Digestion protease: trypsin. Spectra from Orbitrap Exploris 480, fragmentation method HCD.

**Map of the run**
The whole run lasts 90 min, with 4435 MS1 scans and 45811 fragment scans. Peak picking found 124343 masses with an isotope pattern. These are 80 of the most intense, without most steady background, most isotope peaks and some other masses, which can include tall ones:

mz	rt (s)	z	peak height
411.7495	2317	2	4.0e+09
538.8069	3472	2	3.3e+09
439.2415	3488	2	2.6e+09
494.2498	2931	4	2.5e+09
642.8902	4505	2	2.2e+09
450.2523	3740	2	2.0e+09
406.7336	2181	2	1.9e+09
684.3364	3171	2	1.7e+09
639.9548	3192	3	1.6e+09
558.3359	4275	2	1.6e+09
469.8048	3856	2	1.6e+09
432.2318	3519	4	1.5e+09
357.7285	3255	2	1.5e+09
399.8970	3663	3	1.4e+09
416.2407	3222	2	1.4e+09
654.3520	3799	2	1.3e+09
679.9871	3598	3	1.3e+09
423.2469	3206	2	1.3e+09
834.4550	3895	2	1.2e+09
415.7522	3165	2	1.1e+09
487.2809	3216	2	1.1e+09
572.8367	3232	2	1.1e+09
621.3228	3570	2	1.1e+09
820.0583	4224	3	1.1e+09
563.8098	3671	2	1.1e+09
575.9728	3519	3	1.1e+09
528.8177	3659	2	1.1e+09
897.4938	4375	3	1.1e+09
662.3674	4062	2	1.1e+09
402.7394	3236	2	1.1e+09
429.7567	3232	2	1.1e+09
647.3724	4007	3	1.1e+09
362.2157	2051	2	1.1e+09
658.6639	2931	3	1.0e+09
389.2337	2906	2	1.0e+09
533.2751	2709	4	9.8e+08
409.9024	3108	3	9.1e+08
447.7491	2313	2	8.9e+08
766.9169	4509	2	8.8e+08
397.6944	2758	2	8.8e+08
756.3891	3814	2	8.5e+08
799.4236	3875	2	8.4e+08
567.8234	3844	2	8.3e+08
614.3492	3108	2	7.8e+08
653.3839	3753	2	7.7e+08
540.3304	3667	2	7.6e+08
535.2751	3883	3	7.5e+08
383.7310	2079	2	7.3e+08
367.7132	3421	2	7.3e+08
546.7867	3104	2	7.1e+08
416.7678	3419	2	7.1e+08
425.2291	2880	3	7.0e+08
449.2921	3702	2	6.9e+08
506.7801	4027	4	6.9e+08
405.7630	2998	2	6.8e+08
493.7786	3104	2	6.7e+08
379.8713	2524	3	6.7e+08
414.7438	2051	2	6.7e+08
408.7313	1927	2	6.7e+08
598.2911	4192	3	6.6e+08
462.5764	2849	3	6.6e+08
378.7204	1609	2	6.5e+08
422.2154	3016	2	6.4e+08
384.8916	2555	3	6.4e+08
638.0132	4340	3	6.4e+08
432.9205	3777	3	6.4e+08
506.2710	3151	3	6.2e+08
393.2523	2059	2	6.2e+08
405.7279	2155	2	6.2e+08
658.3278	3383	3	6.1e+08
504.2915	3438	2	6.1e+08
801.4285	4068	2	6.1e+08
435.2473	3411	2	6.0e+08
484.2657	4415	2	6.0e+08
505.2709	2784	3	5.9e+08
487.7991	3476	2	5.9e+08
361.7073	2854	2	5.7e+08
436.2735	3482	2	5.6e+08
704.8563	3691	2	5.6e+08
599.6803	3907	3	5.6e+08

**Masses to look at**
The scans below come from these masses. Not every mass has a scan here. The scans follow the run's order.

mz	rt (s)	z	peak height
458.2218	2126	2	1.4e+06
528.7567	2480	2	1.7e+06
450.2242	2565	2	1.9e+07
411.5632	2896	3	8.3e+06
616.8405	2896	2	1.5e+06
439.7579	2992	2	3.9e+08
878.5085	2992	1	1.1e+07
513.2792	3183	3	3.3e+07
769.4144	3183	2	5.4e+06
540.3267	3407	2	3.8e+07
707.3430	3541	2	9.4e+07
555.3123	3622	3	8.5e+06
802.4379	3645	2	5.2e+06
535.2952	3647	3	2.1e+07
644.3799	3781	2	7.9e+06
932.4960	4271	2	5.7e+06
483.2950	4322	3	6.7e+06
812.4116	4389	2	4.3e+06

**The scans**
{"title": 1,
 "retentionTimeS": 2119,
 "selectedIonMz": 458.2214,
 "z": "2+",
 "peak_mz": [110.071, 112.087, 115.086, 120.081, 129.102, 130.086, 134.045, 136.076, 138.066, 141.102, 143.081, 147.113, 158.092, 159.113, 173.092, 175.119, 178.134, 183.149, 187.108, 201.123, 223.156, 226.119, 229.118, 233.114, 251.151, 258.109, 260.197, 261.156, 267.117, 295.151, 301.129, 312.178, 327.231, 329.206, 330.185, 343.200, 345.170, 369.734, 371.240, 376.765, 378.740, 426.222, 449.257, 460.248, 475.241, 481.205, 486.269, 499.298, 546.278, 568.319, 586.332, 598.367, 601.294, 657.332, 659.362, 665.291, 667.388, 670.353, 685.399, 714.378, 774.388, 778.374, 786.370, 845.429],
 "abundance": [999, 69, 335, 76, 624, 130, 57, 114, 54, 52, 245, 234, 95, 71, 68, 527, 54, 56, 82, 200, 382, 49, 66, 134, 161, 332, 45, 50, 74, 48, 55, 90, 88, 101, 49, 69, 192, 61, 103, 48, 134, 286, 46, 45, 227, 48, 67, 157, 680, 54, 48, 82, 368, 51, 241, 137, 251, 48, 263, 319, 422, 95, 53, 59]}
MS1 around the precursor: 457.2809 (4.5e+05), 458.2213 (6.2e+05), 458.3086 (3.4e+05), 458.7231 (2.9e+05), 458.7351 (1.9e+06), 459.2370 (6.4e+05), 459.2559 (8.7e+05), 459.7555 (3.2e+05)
Peak identities: imm. H = 110.071, imm. R-NH3 = 112.087, y1-NH3 = 158.092, y1 = 175.119, a2 = 223.156, b2 = 251.151, y3-CH4SO = 371.240, precursor-CH4SO(2+) = 426.222, b4 = 481.205, y4-CH4SO = 486.269, y5-CH4SO = 601.294, y5 = 665.291, y6-CH4SO = 714.378, y6 = 778.374
Peptide: HIDDIM[Oxidation]R
Confidence: 0.99
Alternatives: none in contention

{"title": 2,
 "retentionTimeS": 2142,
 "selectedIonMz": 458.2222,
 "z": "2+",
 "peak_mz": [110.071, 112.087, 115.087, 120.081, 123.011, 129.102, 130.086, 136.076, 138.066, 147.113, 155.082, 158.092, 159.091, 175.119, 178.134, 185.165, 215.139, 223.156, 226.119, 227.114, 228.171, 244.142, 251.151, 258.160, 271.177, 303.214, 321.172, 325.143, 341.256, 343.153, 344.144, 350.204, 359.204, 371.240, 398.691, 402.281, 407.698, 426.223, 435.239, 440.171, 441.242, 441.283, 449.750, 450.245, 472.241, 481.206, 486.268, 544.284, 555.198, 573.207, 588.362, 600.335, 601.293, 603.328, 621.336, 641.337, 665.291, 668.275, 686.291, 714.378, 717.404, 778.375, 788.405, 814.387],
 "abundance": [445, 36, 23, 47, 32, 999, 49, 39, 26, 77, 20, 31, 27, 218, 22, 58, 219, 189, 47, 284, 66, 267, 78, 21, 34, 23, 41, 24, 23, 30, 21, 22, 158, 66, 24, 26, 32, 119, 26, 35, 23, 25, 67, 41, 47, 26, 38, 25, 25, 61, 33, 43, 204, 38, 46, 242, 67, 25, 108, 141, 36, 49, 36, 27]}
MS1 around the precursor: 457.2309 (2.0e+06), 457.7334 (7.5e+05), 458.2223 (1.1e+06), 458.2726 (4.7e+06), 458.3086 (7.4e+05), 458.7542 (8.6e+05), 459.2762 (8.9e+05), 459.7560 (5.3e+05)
Same precursor as scan 1 and at about the same time. Recurring here: scan 1's b2, b4, y1, y5 and y6.
Peak identities: imm. H = 110.071, imm. R-NH3 = 112.087, y1-NH3 = 158.092, y1 = 175.119, a2 = 223.156, b2 = 251.151, int. IDD = 344.144, y3-CH4SO = 371.240, precursor-CH4SO(2+) = 426.223, y3 = 435.239, b4 = 481.206, y4-CH4SO = 486.268, y5-CH4SO = 601.293, y5 = 665.291, y6-CH4SO = 714.378, y6 = 778.375
Peptide: HIDDIM[Oxidation]R
Confidence: 0.98
Alternatives: none in contention

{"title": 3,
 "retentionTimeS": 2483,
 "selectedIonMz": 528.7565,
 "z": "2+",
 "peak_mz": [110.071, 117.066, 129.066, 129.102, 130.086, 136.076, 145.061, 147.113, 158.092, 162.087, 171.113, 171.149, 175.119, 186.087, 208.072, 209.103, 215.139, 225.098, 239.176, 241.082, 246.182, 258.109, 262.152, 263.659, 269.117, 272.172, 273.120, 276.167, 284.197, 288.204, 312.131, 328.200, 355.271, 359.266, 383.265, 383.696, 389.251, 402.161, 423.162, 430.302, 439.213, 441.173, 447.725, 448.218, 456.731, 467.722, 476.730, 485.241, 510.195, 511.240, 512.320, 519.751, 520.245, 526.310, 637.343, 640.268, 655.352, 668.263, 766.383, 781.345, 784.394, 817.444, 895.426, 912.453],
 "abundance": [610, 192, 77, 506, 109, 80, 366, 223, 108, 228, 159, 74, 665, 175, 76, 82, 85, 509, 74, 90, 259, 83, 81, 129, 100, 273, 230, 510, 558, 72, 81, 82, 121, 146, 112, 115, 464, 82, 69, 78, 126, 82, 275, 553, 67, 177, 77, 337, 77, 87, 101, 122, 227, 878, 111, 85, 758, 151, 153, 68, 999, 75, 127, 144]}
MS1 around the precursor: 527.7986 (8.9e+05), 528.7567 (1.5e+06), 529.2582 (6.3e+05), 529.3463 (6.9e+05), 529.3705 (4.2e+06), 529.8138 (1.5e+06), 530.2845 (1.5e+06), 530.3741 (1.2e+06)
Peak identities: imm. H = 110.071, a2 = 117.066, b2 = 145.061, y1-NH3 = 158.092, y1 = 175.119, int. GQ = 186.087, int. IT = 215.139, int. QE = 258.109, y4(2+) = 263.659, b3 = 273.120, y2 = 276.167, y6-H2O(2+) = 383.696, y3 = 389.251, b4 = 402.161, y7-H2O(2+) = 447.725, y7-NH3(2+) = 448.218, y7(2+) = 456.731, y8-NH3(2+) = 476.730, y8(2+) = 485.241, precursor-H2O(2+) = 519.751, precursor-NH3(2+) = 520.245, y4 = 526.310, y5-H2O = 637.343, a6 = 640.268, y5 = 655.352, b6 = 668.263, y6-H2O = 766.383, b7 = 781.345, y6 = 784.394, y7-NH3 = 895.426, y7 = 912.453
Peptide: SGQEEHITR
Confidence: 0.99
Alternatives: none in contention

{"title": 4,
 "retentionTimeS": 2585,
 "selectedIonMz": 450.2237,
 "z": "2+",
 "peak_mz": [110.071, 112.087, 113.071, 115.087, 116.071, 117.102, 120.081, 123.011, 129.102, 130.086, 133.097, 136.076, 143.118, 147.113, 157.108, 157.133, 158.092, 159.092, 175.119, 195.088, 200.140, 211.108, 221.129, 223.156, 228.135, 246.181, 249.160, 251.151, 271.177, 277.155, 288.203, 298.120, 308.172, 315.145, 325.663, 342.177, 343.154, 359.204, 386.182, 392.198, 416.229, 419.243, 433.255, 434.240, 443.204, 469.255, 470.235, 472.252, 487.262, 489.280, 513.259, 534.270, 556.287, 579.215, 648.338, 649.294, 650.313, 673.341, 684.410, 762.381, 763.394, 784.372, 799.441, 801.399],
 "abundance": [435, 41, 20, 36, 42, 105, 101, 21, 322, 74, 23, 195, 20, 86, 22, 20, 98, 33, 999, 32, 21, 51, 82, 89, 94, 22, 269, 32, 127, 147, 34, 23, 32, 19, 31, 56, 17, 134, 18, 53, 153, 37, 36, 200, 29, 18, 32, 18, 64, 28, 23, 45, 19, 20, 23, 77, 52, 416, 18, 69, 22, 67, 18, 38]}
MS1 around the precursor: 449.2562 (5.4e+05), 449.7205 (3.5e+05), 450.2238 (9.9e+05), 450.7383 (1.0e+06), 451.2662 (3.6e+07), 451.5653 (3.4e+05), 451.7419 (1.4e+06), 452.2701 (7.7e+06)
Relative to scan 1, the neutral mass is about 16.00 Da lighter. Shared peaks include scan 1's b2 and y1. Shifted by that mass: that scan's y5 to 649.294, y6 to 762.381.
Peak identities: imm. H = 110.071, imm. R-NH3 = 112.087, y1-H2O = 157.108, y1-NH3 = 158.092, y1 = 175.119, a2 = 223.156, b2 = 251.151, y3 = 419.243, y4 = 534.270, y5 = 649.294, y6 = 762.381
Peptide: HIDDIMR
Confidence: 0.95
Alternatives: none in contention

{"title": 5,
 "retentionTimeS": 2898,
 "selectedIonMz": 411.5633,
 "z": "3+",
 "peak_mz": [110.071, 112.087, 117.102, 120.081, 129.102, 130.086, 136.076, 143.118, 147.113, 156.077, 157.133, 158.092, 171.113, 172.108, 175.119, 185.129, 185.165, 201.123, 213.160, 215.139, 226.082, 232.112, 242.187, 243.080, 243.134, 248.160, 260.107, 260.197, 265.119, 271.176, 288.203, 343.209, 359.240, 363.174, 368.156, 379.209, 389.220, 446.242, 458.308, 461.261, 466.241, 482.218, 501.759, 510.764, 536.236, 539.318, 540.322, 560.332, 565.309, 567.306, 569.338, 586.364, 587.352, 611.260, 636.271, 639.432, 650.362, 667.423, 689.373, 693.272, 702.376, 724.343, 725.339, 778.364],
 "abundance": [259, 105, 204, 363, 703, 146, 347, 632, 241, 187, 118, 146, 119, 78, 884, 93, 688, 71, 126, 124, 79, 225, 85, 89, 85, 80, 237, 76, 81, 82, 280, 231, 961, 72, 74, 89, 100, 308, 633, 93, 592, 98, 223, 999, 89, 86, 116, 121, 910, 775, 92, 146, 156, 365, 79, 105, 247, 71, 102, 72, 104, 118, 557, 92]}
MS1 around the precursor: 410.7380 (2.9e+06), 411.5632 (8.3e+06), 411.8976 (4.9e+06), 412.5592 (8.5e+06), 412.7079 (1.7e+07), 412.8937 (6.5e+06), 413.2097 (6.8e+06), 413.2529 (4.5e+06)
Peak identities: imm. R-NH3 = 112.087, imm. F = 120.081, y1-NH3 = 158.092, y1 = 175.119, a2 = 185.165, b2 = 213.160, y6(2+) = 389.220, y7(2+) = 446.242, y3-NH3 = 461.261, y8-H2O(2+) = 501.759, y8(2+) = 510.764, y4-NH3 = 560.332, y9(2+) = 567.306, y5-NH3 = 689.373
Peptide: VLENAEVFRR
Confidence: 0.99
Alternatives: none in contention

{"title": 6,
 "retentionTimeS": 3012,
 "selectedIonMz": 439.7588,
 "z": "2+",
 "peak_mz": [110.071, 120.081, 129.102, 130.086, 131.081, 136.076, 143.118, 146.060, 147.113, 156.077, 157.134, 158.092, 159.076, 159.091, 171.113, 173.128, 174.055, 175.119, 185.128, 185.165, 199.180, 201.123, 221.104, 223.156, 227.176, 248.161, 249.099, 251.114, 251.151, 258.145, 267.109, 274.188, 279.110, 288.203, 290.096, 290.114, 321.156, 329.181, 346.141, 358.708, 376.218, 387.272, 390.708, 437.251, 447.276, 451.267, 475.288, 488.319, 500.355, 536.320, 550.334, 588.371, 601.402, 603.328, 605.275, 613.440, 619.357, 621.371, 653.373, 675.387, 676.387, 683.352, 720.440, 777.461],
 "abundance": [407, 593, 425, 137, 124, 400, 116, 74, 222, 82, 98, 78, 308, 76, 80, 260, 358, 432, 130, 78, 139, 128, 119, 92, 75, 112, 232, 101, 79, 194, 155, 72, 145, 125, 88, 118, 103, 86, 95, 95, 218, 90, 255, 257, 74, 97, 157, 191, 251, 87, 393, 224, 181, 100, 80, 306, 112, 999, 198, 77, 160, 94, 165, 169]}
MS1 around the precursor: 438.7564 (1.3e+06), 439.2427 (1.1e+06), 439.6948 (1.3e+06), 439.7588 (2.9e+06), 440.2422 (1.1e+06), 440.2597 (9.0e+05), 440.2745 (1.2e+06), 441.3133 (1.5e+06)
Peak identities: a2 = 131.081, imm. Y = 136.076, y1-NH3 = 158.092, b2 = 159.076, y1 = 175.119, b3 = 258.145, y2-NH3 = 321.156, b4 = 329.181, y3 = 437.251, y4 = 550.334, y5 = 621.371, y6 = 720.440, y7 = 777.461
Peptide: TGVAIVYR
Confidence: 0.99
Alternatives: none in contention

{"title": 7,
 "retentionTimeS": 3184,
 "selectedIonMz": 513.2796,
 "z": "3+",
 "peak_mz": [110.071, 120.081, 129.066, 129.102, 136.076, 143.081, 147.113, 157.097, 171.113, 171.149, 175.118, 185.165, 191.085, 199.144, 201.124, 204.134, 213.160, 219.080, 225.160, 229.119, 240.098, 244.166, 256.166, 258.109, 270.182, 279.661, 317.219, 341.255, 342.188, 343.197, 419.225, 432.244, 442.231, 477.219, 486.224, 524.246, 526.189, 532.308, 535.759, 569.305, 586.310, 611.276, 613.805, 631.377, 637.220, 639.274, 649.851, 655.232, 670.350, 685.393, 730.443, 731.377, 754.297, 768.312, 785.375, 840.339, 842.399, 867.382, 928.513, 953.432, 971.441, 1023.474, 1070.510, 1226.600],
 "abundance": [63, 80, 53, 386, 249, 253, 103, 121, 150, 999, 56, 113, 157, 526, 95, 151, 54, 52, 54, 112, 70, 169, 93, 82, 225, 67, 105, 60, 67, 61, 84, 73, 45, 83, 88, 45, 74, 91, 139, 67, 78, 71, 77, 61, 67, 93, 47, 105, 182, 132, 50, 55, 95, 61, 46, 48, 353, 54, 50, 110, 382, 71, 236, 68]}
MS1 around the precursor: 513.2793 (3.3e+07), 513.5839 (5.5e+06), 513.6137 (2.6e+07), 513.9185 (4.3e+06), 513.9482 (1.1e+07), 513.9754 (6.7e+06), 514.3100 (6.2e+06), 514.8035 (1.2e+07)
Peak identities: imm. H = 110.071, y1-H2O = 129.102, y1 = 147.113, int. GV = 157.097, int. IG = 171.113, a2 = 171.149, int. VI-CO = 185.165, b2 = 199.144, int. VE-CO = 201.124, y2 = 204.134, int. VI = 213.160, int. VE = 229.119, int. GVV = 256.166, int. VIG = 270.182, y3 = 317.219, y4 = 432.244, y9-H2O(2+) = 477.219, y9(2+) = 486.224, y10(2+) = 535.759, y5 = 569.305, y12(2+) = 613.805, y6 = 670.350, y7 = 785.375, y8 = 842.399, y9-H2O = 953.432, y9 = 971.441, y10 = 1070.510, y12 = 1226.600
Peptide: VVIGVVEGDTHDIGK
Confidence: 0.99
Alternatives: none in contention
Probable second peptide in the scan: ARNPFINDSFSDR (3+, m/z 513.58): y1 = 175.118, b3 = 342.188, y4 = 524.246, b5 = 586.310, y5 = 611.276

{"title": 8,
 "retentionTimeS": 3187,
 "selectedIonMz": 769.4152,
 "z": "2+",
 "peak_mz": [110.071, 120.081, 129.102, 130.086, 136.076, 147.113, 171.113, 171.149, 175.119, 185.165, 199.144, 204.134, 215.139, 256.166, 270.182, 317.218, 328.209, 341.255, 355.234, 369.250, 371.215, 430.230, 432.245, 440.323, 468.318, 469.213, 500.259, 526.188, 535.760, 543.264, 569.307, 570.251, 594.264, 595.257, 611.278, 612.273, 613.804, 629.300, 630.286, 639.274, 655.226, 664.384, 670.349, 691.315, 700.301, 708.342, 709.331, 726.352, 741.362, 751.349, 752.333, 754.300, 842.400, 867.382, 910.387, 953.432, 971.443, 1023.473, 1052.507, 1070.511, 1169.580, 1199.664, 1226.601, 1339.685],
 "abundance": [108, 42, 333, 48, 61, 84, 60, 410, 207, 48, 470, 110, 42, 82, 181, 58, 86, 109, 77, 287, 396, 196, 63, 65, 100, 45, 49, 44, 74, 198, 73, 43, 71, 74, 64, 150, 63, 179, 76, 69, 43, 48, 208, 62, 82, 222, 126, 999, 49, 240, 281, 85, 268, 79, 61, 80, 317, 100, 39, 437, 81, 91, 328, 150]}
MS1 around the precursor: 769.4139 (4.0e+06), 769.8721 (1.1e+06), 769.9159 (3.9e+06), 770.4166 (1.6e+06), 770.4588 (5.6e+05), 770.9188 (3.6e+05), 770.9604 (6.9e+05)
The same neutral mass as scan 7, in a different charge state and at about the same time. Recurring here: scan 7's y5, y6, y8, y9, y10, y10(2+), y12 and y12(2+).
Peak identities: imm. H = 110.071, y1-H2O = 129.102, y1-NH3 = 130.086, y1 = 147.113, int. IG = 171.113, a2 = 171.149, b2 = 199.144, y2 = 204.134, int. GVV = 256.166, int. VIG = 270.182, y3 = 317.218, a4 = 341.255, b4 = 369.250, y4 = 432.245, a5 = 440.323, b5 = 468.318, y10(2+) = 535.760, y5 = 569.307, y12(2+) = 613.804, y6 = 670.349, y8 = 842.400, y9-H2O = 953.432, y9 = 971.443, y10-H2O = 1052.507, y10 = 1070.511, y11 = 1169.580, y12 = 1226.601, y13 = 1339.685
Peptide: VVIGVVEGDTHDIGK
Confidence: 0.99
Alternatives: none in contention

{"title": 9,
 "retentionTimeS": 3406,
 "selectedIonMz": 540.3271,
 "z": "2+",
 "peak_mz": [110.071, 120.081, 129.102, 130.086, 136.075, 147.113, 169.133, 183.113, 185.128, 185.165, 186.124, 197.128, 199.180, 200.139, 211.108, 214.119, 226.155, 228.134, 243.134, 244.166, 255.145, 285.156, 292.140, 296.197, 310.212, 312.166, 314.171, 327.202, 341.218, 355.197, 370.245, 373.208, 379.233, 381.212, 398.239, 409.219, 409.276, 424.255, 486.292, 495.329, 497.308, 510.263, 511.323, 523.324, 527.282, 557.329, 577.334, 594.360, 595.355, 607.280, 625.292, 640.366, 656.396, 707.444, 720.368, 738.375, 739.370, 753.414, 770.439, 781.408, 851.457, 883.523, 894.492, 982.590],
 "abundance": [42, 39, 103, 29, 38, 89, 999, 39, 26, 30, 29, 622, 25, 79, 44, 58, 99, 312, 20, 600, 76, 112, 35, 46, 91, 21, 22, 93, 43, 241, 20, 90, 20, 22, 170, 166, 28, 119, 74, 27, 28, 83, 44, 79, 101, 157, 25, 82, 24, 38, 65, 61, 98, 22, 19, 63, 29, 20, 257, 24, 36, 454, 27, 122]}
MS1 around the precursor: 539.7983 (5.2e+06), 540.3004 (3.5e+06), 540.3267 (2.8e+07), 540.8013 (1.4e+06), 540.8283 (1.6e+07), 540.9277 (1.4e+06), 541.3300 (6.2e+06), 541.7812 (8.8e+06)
Peak identities: y1-H2O = 129.102, y1-NH3 = 130.086, y1 = 147.113, a2 = 169.133, int. AI = 185.128, int. NV-CO = 186.124, b2 = 197.128, int. IN-CO = 200.139, int. NV = 214.119, y2-H2O = 226.155, int. IN = 228.134, int. IE = 243.134, y2 = 244.166, int. NVA = 285.156, b3 = 310.212, int. AIE = 314.171, int. VIN = 327.202, y3-H2O = 355.197, y3 = 373.208, int. INVA = 398.239, b4 = 424.255, y4 = 486.292, a5 = 495.329, b5 = 523.324, y5 = 557.329, b6-NH3 = 577.334, b6 = 594.360, y6 = 656.396, b7 = 707.444, y7-NH3 = 753.414, y7 = 770.439, y8 = 883.523, y9 = 982.590
Peptide: PVINVAIEPK
Confidence: 0.99
Alternatives: none in contention

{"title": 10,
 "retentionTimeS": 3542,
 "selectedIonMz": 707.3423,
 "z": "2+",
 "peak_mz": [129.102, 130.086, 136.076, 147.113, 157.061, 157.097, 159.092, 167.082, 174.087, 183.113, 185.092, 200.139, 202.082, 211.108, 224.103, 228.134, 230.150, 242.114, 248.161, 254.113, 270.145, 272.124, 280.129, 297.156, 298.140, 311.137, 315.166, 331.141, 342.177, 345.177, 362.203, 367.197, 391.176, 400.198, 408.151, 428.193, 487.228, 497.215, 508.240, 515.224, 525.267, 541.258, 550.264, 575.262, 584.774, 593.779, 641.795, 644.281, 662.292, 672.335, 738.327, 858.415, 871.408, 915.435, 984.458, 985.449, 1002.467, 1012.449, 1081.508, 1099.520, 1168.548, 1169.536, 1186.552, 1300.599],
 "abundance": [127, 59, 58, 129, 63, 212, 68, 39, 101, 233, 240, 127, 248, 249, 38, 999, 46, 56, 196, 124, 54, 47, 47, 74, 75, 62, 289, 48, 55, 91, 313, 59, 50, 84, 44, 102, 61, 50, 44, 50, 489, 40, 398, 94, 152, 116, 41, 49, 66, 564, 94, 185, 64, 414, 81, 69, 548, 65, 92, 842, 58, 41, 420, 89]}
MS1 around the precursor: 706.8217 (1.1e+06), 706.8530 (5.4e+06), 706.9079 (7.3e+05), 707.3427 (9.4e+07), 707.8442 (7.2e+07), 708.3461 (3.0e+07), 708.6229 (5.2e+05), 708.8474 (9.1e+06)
Peak identities: y1-H2O = 129.102, y1-NH3 = 130.086, imm. Y = 136.076, y1 = 147.113, int. SP-CO = 157.097, imm. W = 159.092, int. SP-H2O = 167.082, int. NS-CO = 174.087, int. SP = 185.092, a2 = 200.139, int. NS = 202.082, b2-NH3 = 211.108, int. PSG-H2O = 224.103, b2 = 228.134, y2-H2O = 230.150, int. PSG = 242.114, y2 = 248.161, int. SPS-H2O = 254.113, int. SPS = 272.124, b3-H2O = 297.156, b3-NH3 = 298.140, int. FY = 311.137, b3 = 315.166, int. SGW = 331.141, y3-NH3 = 345.177, y3 = 362.203, int. GWF = 391.176, int. PSGW = 428.193, int. WFY = 497.215, y4-NH3 = 508.240, y4 = 525.267, y9-H2O(2+) = 541.258, y9(2+) = 550.264, int. PSGWF = 575.262, y10-H2O(2+) = 584.774, y10(2+) = 593.779, y11-H2O(2+) = 641.795, y5 = 672.335, int. PSGWFY = 738.327, y6 = 858.415, b8-H2O = 871.408, y7 = 915.435, y8-H2O = 984.458, y8-NH3 = 985.449, y8 = 1002.467, y9-H2O = 1081.508, y9 = 1099.520, y10-H2O = 1168.548, y10-NH3 = 1169.536, y10 = 1186.552, y11 = 1300.599
Peptide: INSPSGWFYNTK
Confidence: 0.99
Alternatives: none in contention

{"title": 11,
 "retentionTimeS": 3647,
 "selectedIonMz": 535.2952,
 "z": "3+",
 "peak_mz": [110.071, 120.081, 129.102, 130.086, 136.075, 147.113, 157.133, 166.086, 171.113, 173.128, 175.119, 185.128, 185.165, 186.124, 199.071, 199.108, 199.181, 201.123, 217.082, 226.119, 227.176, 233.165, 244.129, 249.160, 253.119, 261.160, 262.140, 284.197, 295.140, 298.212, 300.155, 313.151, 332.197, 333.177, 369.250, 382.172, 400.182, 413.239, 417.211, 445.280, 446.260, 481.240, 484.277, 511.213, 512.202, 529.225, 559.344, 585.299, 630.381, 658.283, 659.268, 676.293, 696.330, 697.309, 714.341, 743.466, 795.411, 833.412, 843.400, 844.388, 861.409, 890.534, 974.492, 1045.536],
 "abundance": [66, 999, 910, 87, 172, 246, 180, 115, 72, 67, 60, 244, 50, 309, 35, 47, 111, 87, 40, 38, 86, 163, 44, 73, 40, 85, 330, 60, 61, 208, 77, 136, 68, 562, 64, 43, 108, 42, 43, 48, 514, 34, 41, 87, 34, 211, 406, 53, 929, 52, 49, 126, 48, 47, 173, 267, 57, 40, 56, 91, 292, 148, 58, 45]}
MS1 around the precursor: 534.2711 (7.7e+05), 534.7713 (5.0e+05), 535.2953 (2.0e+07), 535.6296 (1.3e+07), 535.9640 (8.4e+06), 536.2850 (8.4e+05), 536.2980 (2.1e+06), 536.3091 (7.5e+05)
Peak identities: imm. F = 120.081, y1-H2O = 129.102, y1-NH3 = 130.086, y1 = 147.113, int. IA-CO = 157.133, int. PT-CO = 171.113, int. IA = 185.128, b2 = 186.124, int. SE-H2O = 199.071, int. PT = 199.108, int. LI-CO = 199.181, int. SE = 217.082, int. LI = 227.176, int. FI-CO = 233.165, y2-H2O = 244.129, int. FI = 261.160, y2 = 262.140, int. PTN-H2O = 295.140, int. IAL = 298.212, int. IAD = 300.155, int. PTN = 313.151, int. FIA = 332.197, y3 = 333.177, int. ALIA = 369.250, int. PTNS = 400.182, int. LIAD = 413.239, int. FIAL = 445.280, y4 = 446.260, b5-NH3 = 481.240, int. PTNSE = 529.225, y5 = 559.344, b6 = 585.299, y6 = 630.381, int. PTNSEF = 676.293, b7-H2O = 696.330, b7-NH3 = 697.309, b7 = 714.341, y7 = 743.466, a8 = 833.412, b8-H2O = 843.400, b8-NH3 = 844.388, b8 = 861.409, y8 = 890.534, b9 = 974.492, b10 = 1045.536
Peptide: GKPTNSEFIALIADK
Confidence: 0.99
Alternatives: none in contention

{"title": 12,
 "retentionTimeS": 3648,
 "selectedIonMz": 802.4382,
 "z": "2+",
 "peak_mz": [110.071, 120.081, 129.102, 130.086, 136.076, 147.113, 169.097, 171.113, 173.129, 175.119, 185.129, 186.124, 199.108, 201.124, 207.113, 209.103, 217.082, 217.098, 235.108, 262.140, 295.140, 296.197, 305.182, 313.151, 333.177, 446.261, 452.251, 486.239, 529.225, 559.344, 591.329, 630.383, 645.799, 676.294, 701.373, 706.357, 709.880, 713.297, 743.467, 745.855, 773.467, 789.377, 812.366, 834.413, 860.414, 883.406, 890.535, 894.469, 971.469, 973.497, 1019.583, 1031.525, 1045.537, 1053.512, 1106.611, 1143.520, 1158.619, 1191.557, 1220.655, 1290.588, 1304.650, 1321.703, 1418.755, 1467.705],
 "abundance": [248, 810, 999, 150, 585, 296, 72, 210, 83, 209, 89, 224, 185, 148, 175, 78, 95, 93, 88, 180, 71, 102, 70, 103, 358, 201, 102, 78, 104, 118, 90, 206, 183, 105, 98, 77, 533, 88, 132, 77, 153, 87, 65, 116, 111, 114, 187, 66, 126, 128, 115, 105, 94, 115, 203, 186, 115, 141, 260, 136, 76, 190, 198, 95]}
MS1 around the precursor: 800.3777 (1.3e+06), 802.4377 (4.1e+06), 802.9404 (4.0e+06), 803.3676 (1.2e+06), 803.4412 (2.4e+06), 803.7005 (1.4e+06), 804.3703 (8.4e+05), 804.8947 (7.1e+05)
The same neutral mass as scan 11, at another charge and at about the same time. Recurring here: that scan's y1, y2, y3, y4, y5, y6, y7 and y8.
Peak identities: imm. F = 120.081, y1-H2O = 129.102, y1-NH3 = 130.086, y1 = 147.113, b2-NH3 = 169.097, int. PT-CO = 171.113, int. IA = 185.129, b2 = 186.124, int. PT = 199.108, int. SE = 217.082, y2 = 262.140, int. PTN-H2O = 295.140, int. PTN = 313.151, y3 = 333.177, y4 = 446.261, int. PTNSE = 529.225, y5 = 559.344, y6 = 630.383, int. PTNSEF = 676.294, y13-NH3(2+) = 701.373, y13(2+) = 709.880, y7 = 743.467, y8 = 890.535, y9 = 1019.583, b10 = 1045.537, y10 = 1106.611, b11 = 1158.619, y11 = 1220.655, y12 = 1321.703, y13 = 1418.755
Peptide: GKPTNSEFIALIADK
Confidence: 0.99
Alternatives: none in contention

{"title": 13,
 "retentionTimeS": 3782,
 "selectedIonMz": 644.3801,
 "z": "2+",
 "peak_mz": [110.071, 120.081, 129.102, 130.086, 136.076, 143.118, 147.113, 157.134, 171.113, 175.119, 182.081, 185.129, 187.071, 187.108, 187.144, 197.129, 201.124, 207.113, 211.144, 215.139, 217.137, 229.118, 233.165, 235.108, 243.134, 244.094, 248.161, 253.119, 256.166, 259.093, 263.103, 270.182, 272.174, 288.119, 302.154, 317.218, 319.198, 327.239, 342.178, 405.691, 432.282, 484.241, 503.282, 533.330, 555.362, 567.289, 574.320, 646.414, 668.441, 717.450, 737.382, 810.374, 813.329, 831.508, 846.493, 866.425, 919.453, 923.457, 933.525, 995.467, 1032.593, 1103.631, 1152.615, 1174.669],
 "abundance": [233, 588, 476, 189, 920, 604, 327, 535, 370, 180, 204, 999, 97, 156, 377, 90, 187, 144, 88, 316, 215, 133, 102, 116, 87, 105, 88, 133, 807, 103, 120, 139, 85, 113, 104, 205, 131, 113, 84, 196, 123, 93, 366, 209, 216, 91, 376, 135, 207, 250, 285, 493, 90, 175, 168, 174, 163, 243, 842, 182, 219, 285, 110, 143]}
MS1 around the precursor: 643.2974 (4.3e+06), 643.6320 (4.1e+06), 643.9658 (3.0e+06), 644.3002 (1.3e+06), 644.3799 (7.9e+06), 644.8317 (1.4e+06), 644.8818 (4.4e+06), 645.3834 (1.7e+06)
Peak identities: y1-H2O = 129.102, y1-NH3 = 130.086, y1 = 147.113, a2 = 157.134, b2 = 185.129, y2 = 248.161, b3 = 256.166, int. SEA = 288.119, y3 = 319.198, y4 = 432.282, y5 = 533.330, y6 = 646.414, y7 = 717.450, y8 = 846.493, y9 = 933.525, y10 = 1032.593, y11 = 1103.631, y12 = 1174.669
Peptide: IAAVSEALTLATK
Confidence: 0.99
Alternatives: none in contention

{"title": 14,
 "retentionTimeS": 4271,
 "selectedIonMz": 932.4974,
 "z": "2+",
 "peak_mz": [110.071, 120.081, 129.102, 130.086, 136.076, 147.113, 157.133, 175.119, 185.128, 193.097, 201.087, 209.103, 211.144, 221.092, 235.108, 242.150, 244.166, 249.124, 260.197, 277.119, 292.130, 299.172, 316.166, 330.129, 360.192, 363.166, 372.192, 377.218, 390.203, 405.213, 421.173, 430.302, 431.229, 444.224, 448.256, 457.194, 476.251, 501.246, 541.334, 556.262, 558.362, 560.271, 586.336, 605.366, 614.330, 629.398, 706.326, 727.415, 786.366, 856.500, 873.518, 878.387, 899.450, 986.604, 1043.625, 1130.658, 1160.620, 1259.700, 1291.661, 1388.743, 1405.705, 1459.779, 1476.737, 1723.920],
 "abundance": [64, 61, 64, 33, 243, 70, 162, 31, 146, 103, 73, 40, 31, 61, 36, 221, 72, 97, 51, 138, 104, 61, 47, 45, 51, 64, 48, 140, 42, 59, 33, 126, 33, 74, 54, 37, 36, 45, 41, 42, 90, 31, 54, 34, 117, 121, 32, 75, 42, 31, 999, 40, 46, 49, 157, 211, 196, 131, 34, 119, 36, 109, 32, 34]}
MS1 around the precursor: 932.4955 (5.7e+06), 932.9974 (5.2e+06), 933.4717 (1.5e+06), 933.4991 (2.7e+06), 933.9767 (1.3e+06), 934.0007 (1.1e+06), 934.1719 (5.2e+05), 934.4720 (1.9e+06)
Peak identities: imm. F = 120.081, y1-H2O = 129.102, y1-NH3 = 130.086, imm. Y = 136.076, y1 = 147.113, a2 = 157.133, b2 = 185.128, int. GY-CO = 193.097, int. AE = 201.087, int. IP = 211.144, int. GY = 221.092, int. YA = 235.108, b3 = 242.150, y2 = 260.197, int. GYA = 292.130, int. QGL = 299.172, int. PFA = 316.166, int. AEE = 330.129, a4 = 377.218, b4 = 405.213, int. GYAE = 421.173, y4 = 430.302, int. PFAQ = 444.224, a5 = 448.256, b5 = 476.251, int. PFAQG = 501.246, y5-NH3 = 541.334, y5 = 558.362, int. PFAQGL = 614.330, y6 = 629.398, y8-NH3 = 856.500, y8 = 873.518, b9 = 878.387, y9 = 986.604, y10 = 1043.625, y11 = 1130.658, y12 = 1259.700, y13 = 1388.743, y14 = 1459.779
Peptide: ALGYAEESGIPFAQGLLK
Confidence: 0.99
Alternatives: none in contention

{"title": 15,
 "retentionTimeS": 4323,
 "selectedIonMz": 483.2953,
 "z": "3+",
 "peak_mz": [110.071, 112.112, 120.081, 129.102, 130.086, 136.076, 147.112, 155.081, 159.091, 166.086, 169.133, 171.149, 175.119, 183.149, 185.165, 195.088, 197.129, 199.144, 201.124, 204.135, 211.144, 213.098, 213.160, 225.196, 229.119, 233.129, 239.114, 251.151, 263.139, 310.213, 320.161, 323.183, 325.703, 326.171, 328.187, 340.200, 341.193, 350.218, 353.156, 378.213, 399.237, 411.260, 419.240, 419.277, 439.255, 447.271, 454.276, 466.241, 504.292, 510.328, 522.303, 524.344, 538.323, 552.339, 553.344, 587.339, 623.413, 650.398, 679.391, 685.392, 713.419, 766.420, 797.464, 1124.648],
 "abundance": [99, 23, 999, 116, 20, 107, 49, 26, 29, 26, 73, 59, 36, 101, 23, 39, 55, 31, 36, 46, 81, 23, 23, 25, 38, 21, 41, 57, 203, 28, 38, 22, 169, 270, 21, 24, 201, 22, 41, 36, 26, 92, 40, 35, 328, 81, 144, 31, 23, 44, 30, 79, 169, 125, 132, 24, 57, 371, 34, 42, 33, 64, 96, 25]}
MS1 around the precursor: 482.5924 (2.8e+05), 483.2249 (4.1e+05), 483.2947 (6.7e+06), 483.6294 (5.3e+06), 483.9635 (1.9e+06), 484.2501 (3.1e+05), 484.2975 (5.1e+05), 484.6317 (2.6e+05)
Peak identities: imm. H = 110.071, imm. F = 120.081, y1-H2O = 129.102, y1-NH3 = 130.086, y1 = 147.112, int. PV-CO = 169.133, a2 = 183.149, int. LV-CO = 185.165, int. HG = 195.088, int. PV = 197.129, int. LD-CO = 201.124, y2 = 204.135, b2 = 211.144, int. LV = 213.160, int. LD = 229.119, int. LH = 251.151, int. PVL = 310.213, y3-H2O = 323.183, y6(2+) = 325.703, int. PLD = 326.171, int. DLV = 328.187, y3 = 341.193, int. VLH = 350.218, y7(2+) = 399.237, a4 = 411.260, b4 = 439.255, int. PVLH = 447.271, y4 = 454.276, int. PVLHG = 504.292, a5 = 524.344, int. PLDLV = 538.323, b5 = 552.339, y5 = 553.344, y6 = 650.398, int. PLDLVF = 685.392, y7 = 797.464, y10 = 1124.648
Peptide: IPLDLVFPVLHGK
Confidence: 0.99
Alternatives: none in contention

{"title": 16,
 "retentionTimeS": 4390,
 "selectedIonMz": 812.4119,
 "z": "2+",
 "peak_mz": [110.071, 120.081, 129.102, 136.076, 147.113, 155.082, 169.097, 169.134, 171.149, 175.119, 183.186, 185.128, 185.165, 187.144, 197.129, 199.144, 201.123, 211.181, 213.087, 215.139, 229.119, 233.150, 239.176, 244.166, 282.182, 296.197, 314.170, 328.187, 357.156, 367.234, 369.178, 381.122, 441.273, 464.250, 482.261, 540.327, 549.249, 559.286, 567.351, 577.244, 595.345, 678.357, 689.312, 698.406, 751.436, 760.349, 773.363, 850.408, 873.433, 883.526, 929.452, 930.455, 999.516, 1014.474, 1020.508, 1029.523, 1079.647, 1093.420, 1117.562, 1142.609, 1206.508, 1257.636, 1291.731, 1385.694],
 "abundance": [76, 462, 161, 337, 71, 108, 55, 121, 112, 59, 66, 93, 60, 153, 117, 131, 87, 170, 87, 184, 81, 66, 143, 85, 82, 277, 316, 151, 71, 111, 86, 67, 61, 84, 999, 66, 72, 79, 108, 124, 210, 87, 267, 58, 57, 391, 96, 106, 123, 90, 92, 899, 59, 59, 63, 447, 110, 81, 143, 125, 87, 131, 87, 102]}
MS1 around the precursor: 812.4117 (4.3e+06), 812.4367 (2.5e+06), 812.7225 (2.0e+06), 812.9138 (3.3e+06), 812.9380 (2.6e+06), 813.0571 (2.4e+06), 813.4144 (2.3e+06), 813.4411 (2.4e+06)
Peak identities: imm. Y = 136.076, a2 = 171.149, b2 = 199.144, y2-H2O = 215.139, y2 = 233.150, b3 = 328.187, b4 = 441.273, b9 = 1014.474
Peptide: VVELC[Carbamidomethyl]PVC[Carbamidomethyl]GYITLT
Confidence: 0.75
Alternatives: none in contention

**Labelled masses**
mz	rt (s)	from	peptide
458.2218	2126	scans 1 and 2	HIDDIM[Oxidation]R
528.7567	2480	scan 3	SGQEEHITR
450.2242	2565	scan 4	HIDDIMR
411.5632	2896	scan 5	VLENAEVFRR
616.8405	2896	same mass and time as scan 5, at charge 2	VLENAEVFRR
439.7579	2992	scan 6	TGVAIVYR
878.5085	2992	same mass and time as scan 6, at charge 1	TGVAIVYR
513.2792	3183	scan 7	VVIGVVEGDTHDIGK
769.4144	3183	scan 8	VVIGVVEGDTHDIGK
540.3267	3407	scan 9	PVINVAIEPK
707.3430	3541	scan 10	INSPSGWFYNTK
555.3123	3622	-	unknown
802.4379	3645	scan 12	GKPTNSEFIALIADK
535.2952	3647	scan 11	GKPTNSEFIALIADK
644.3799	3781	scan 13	IAAVSEALTLATK
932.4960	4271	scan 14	ALGYAEESGIPFAQGLLK
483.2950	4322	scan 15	IPLDLVFPVLHGK
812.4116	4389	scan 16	VVELC[Carbamidomethyl]PVC[Carbamidomethyl]GYITLT (uncertain)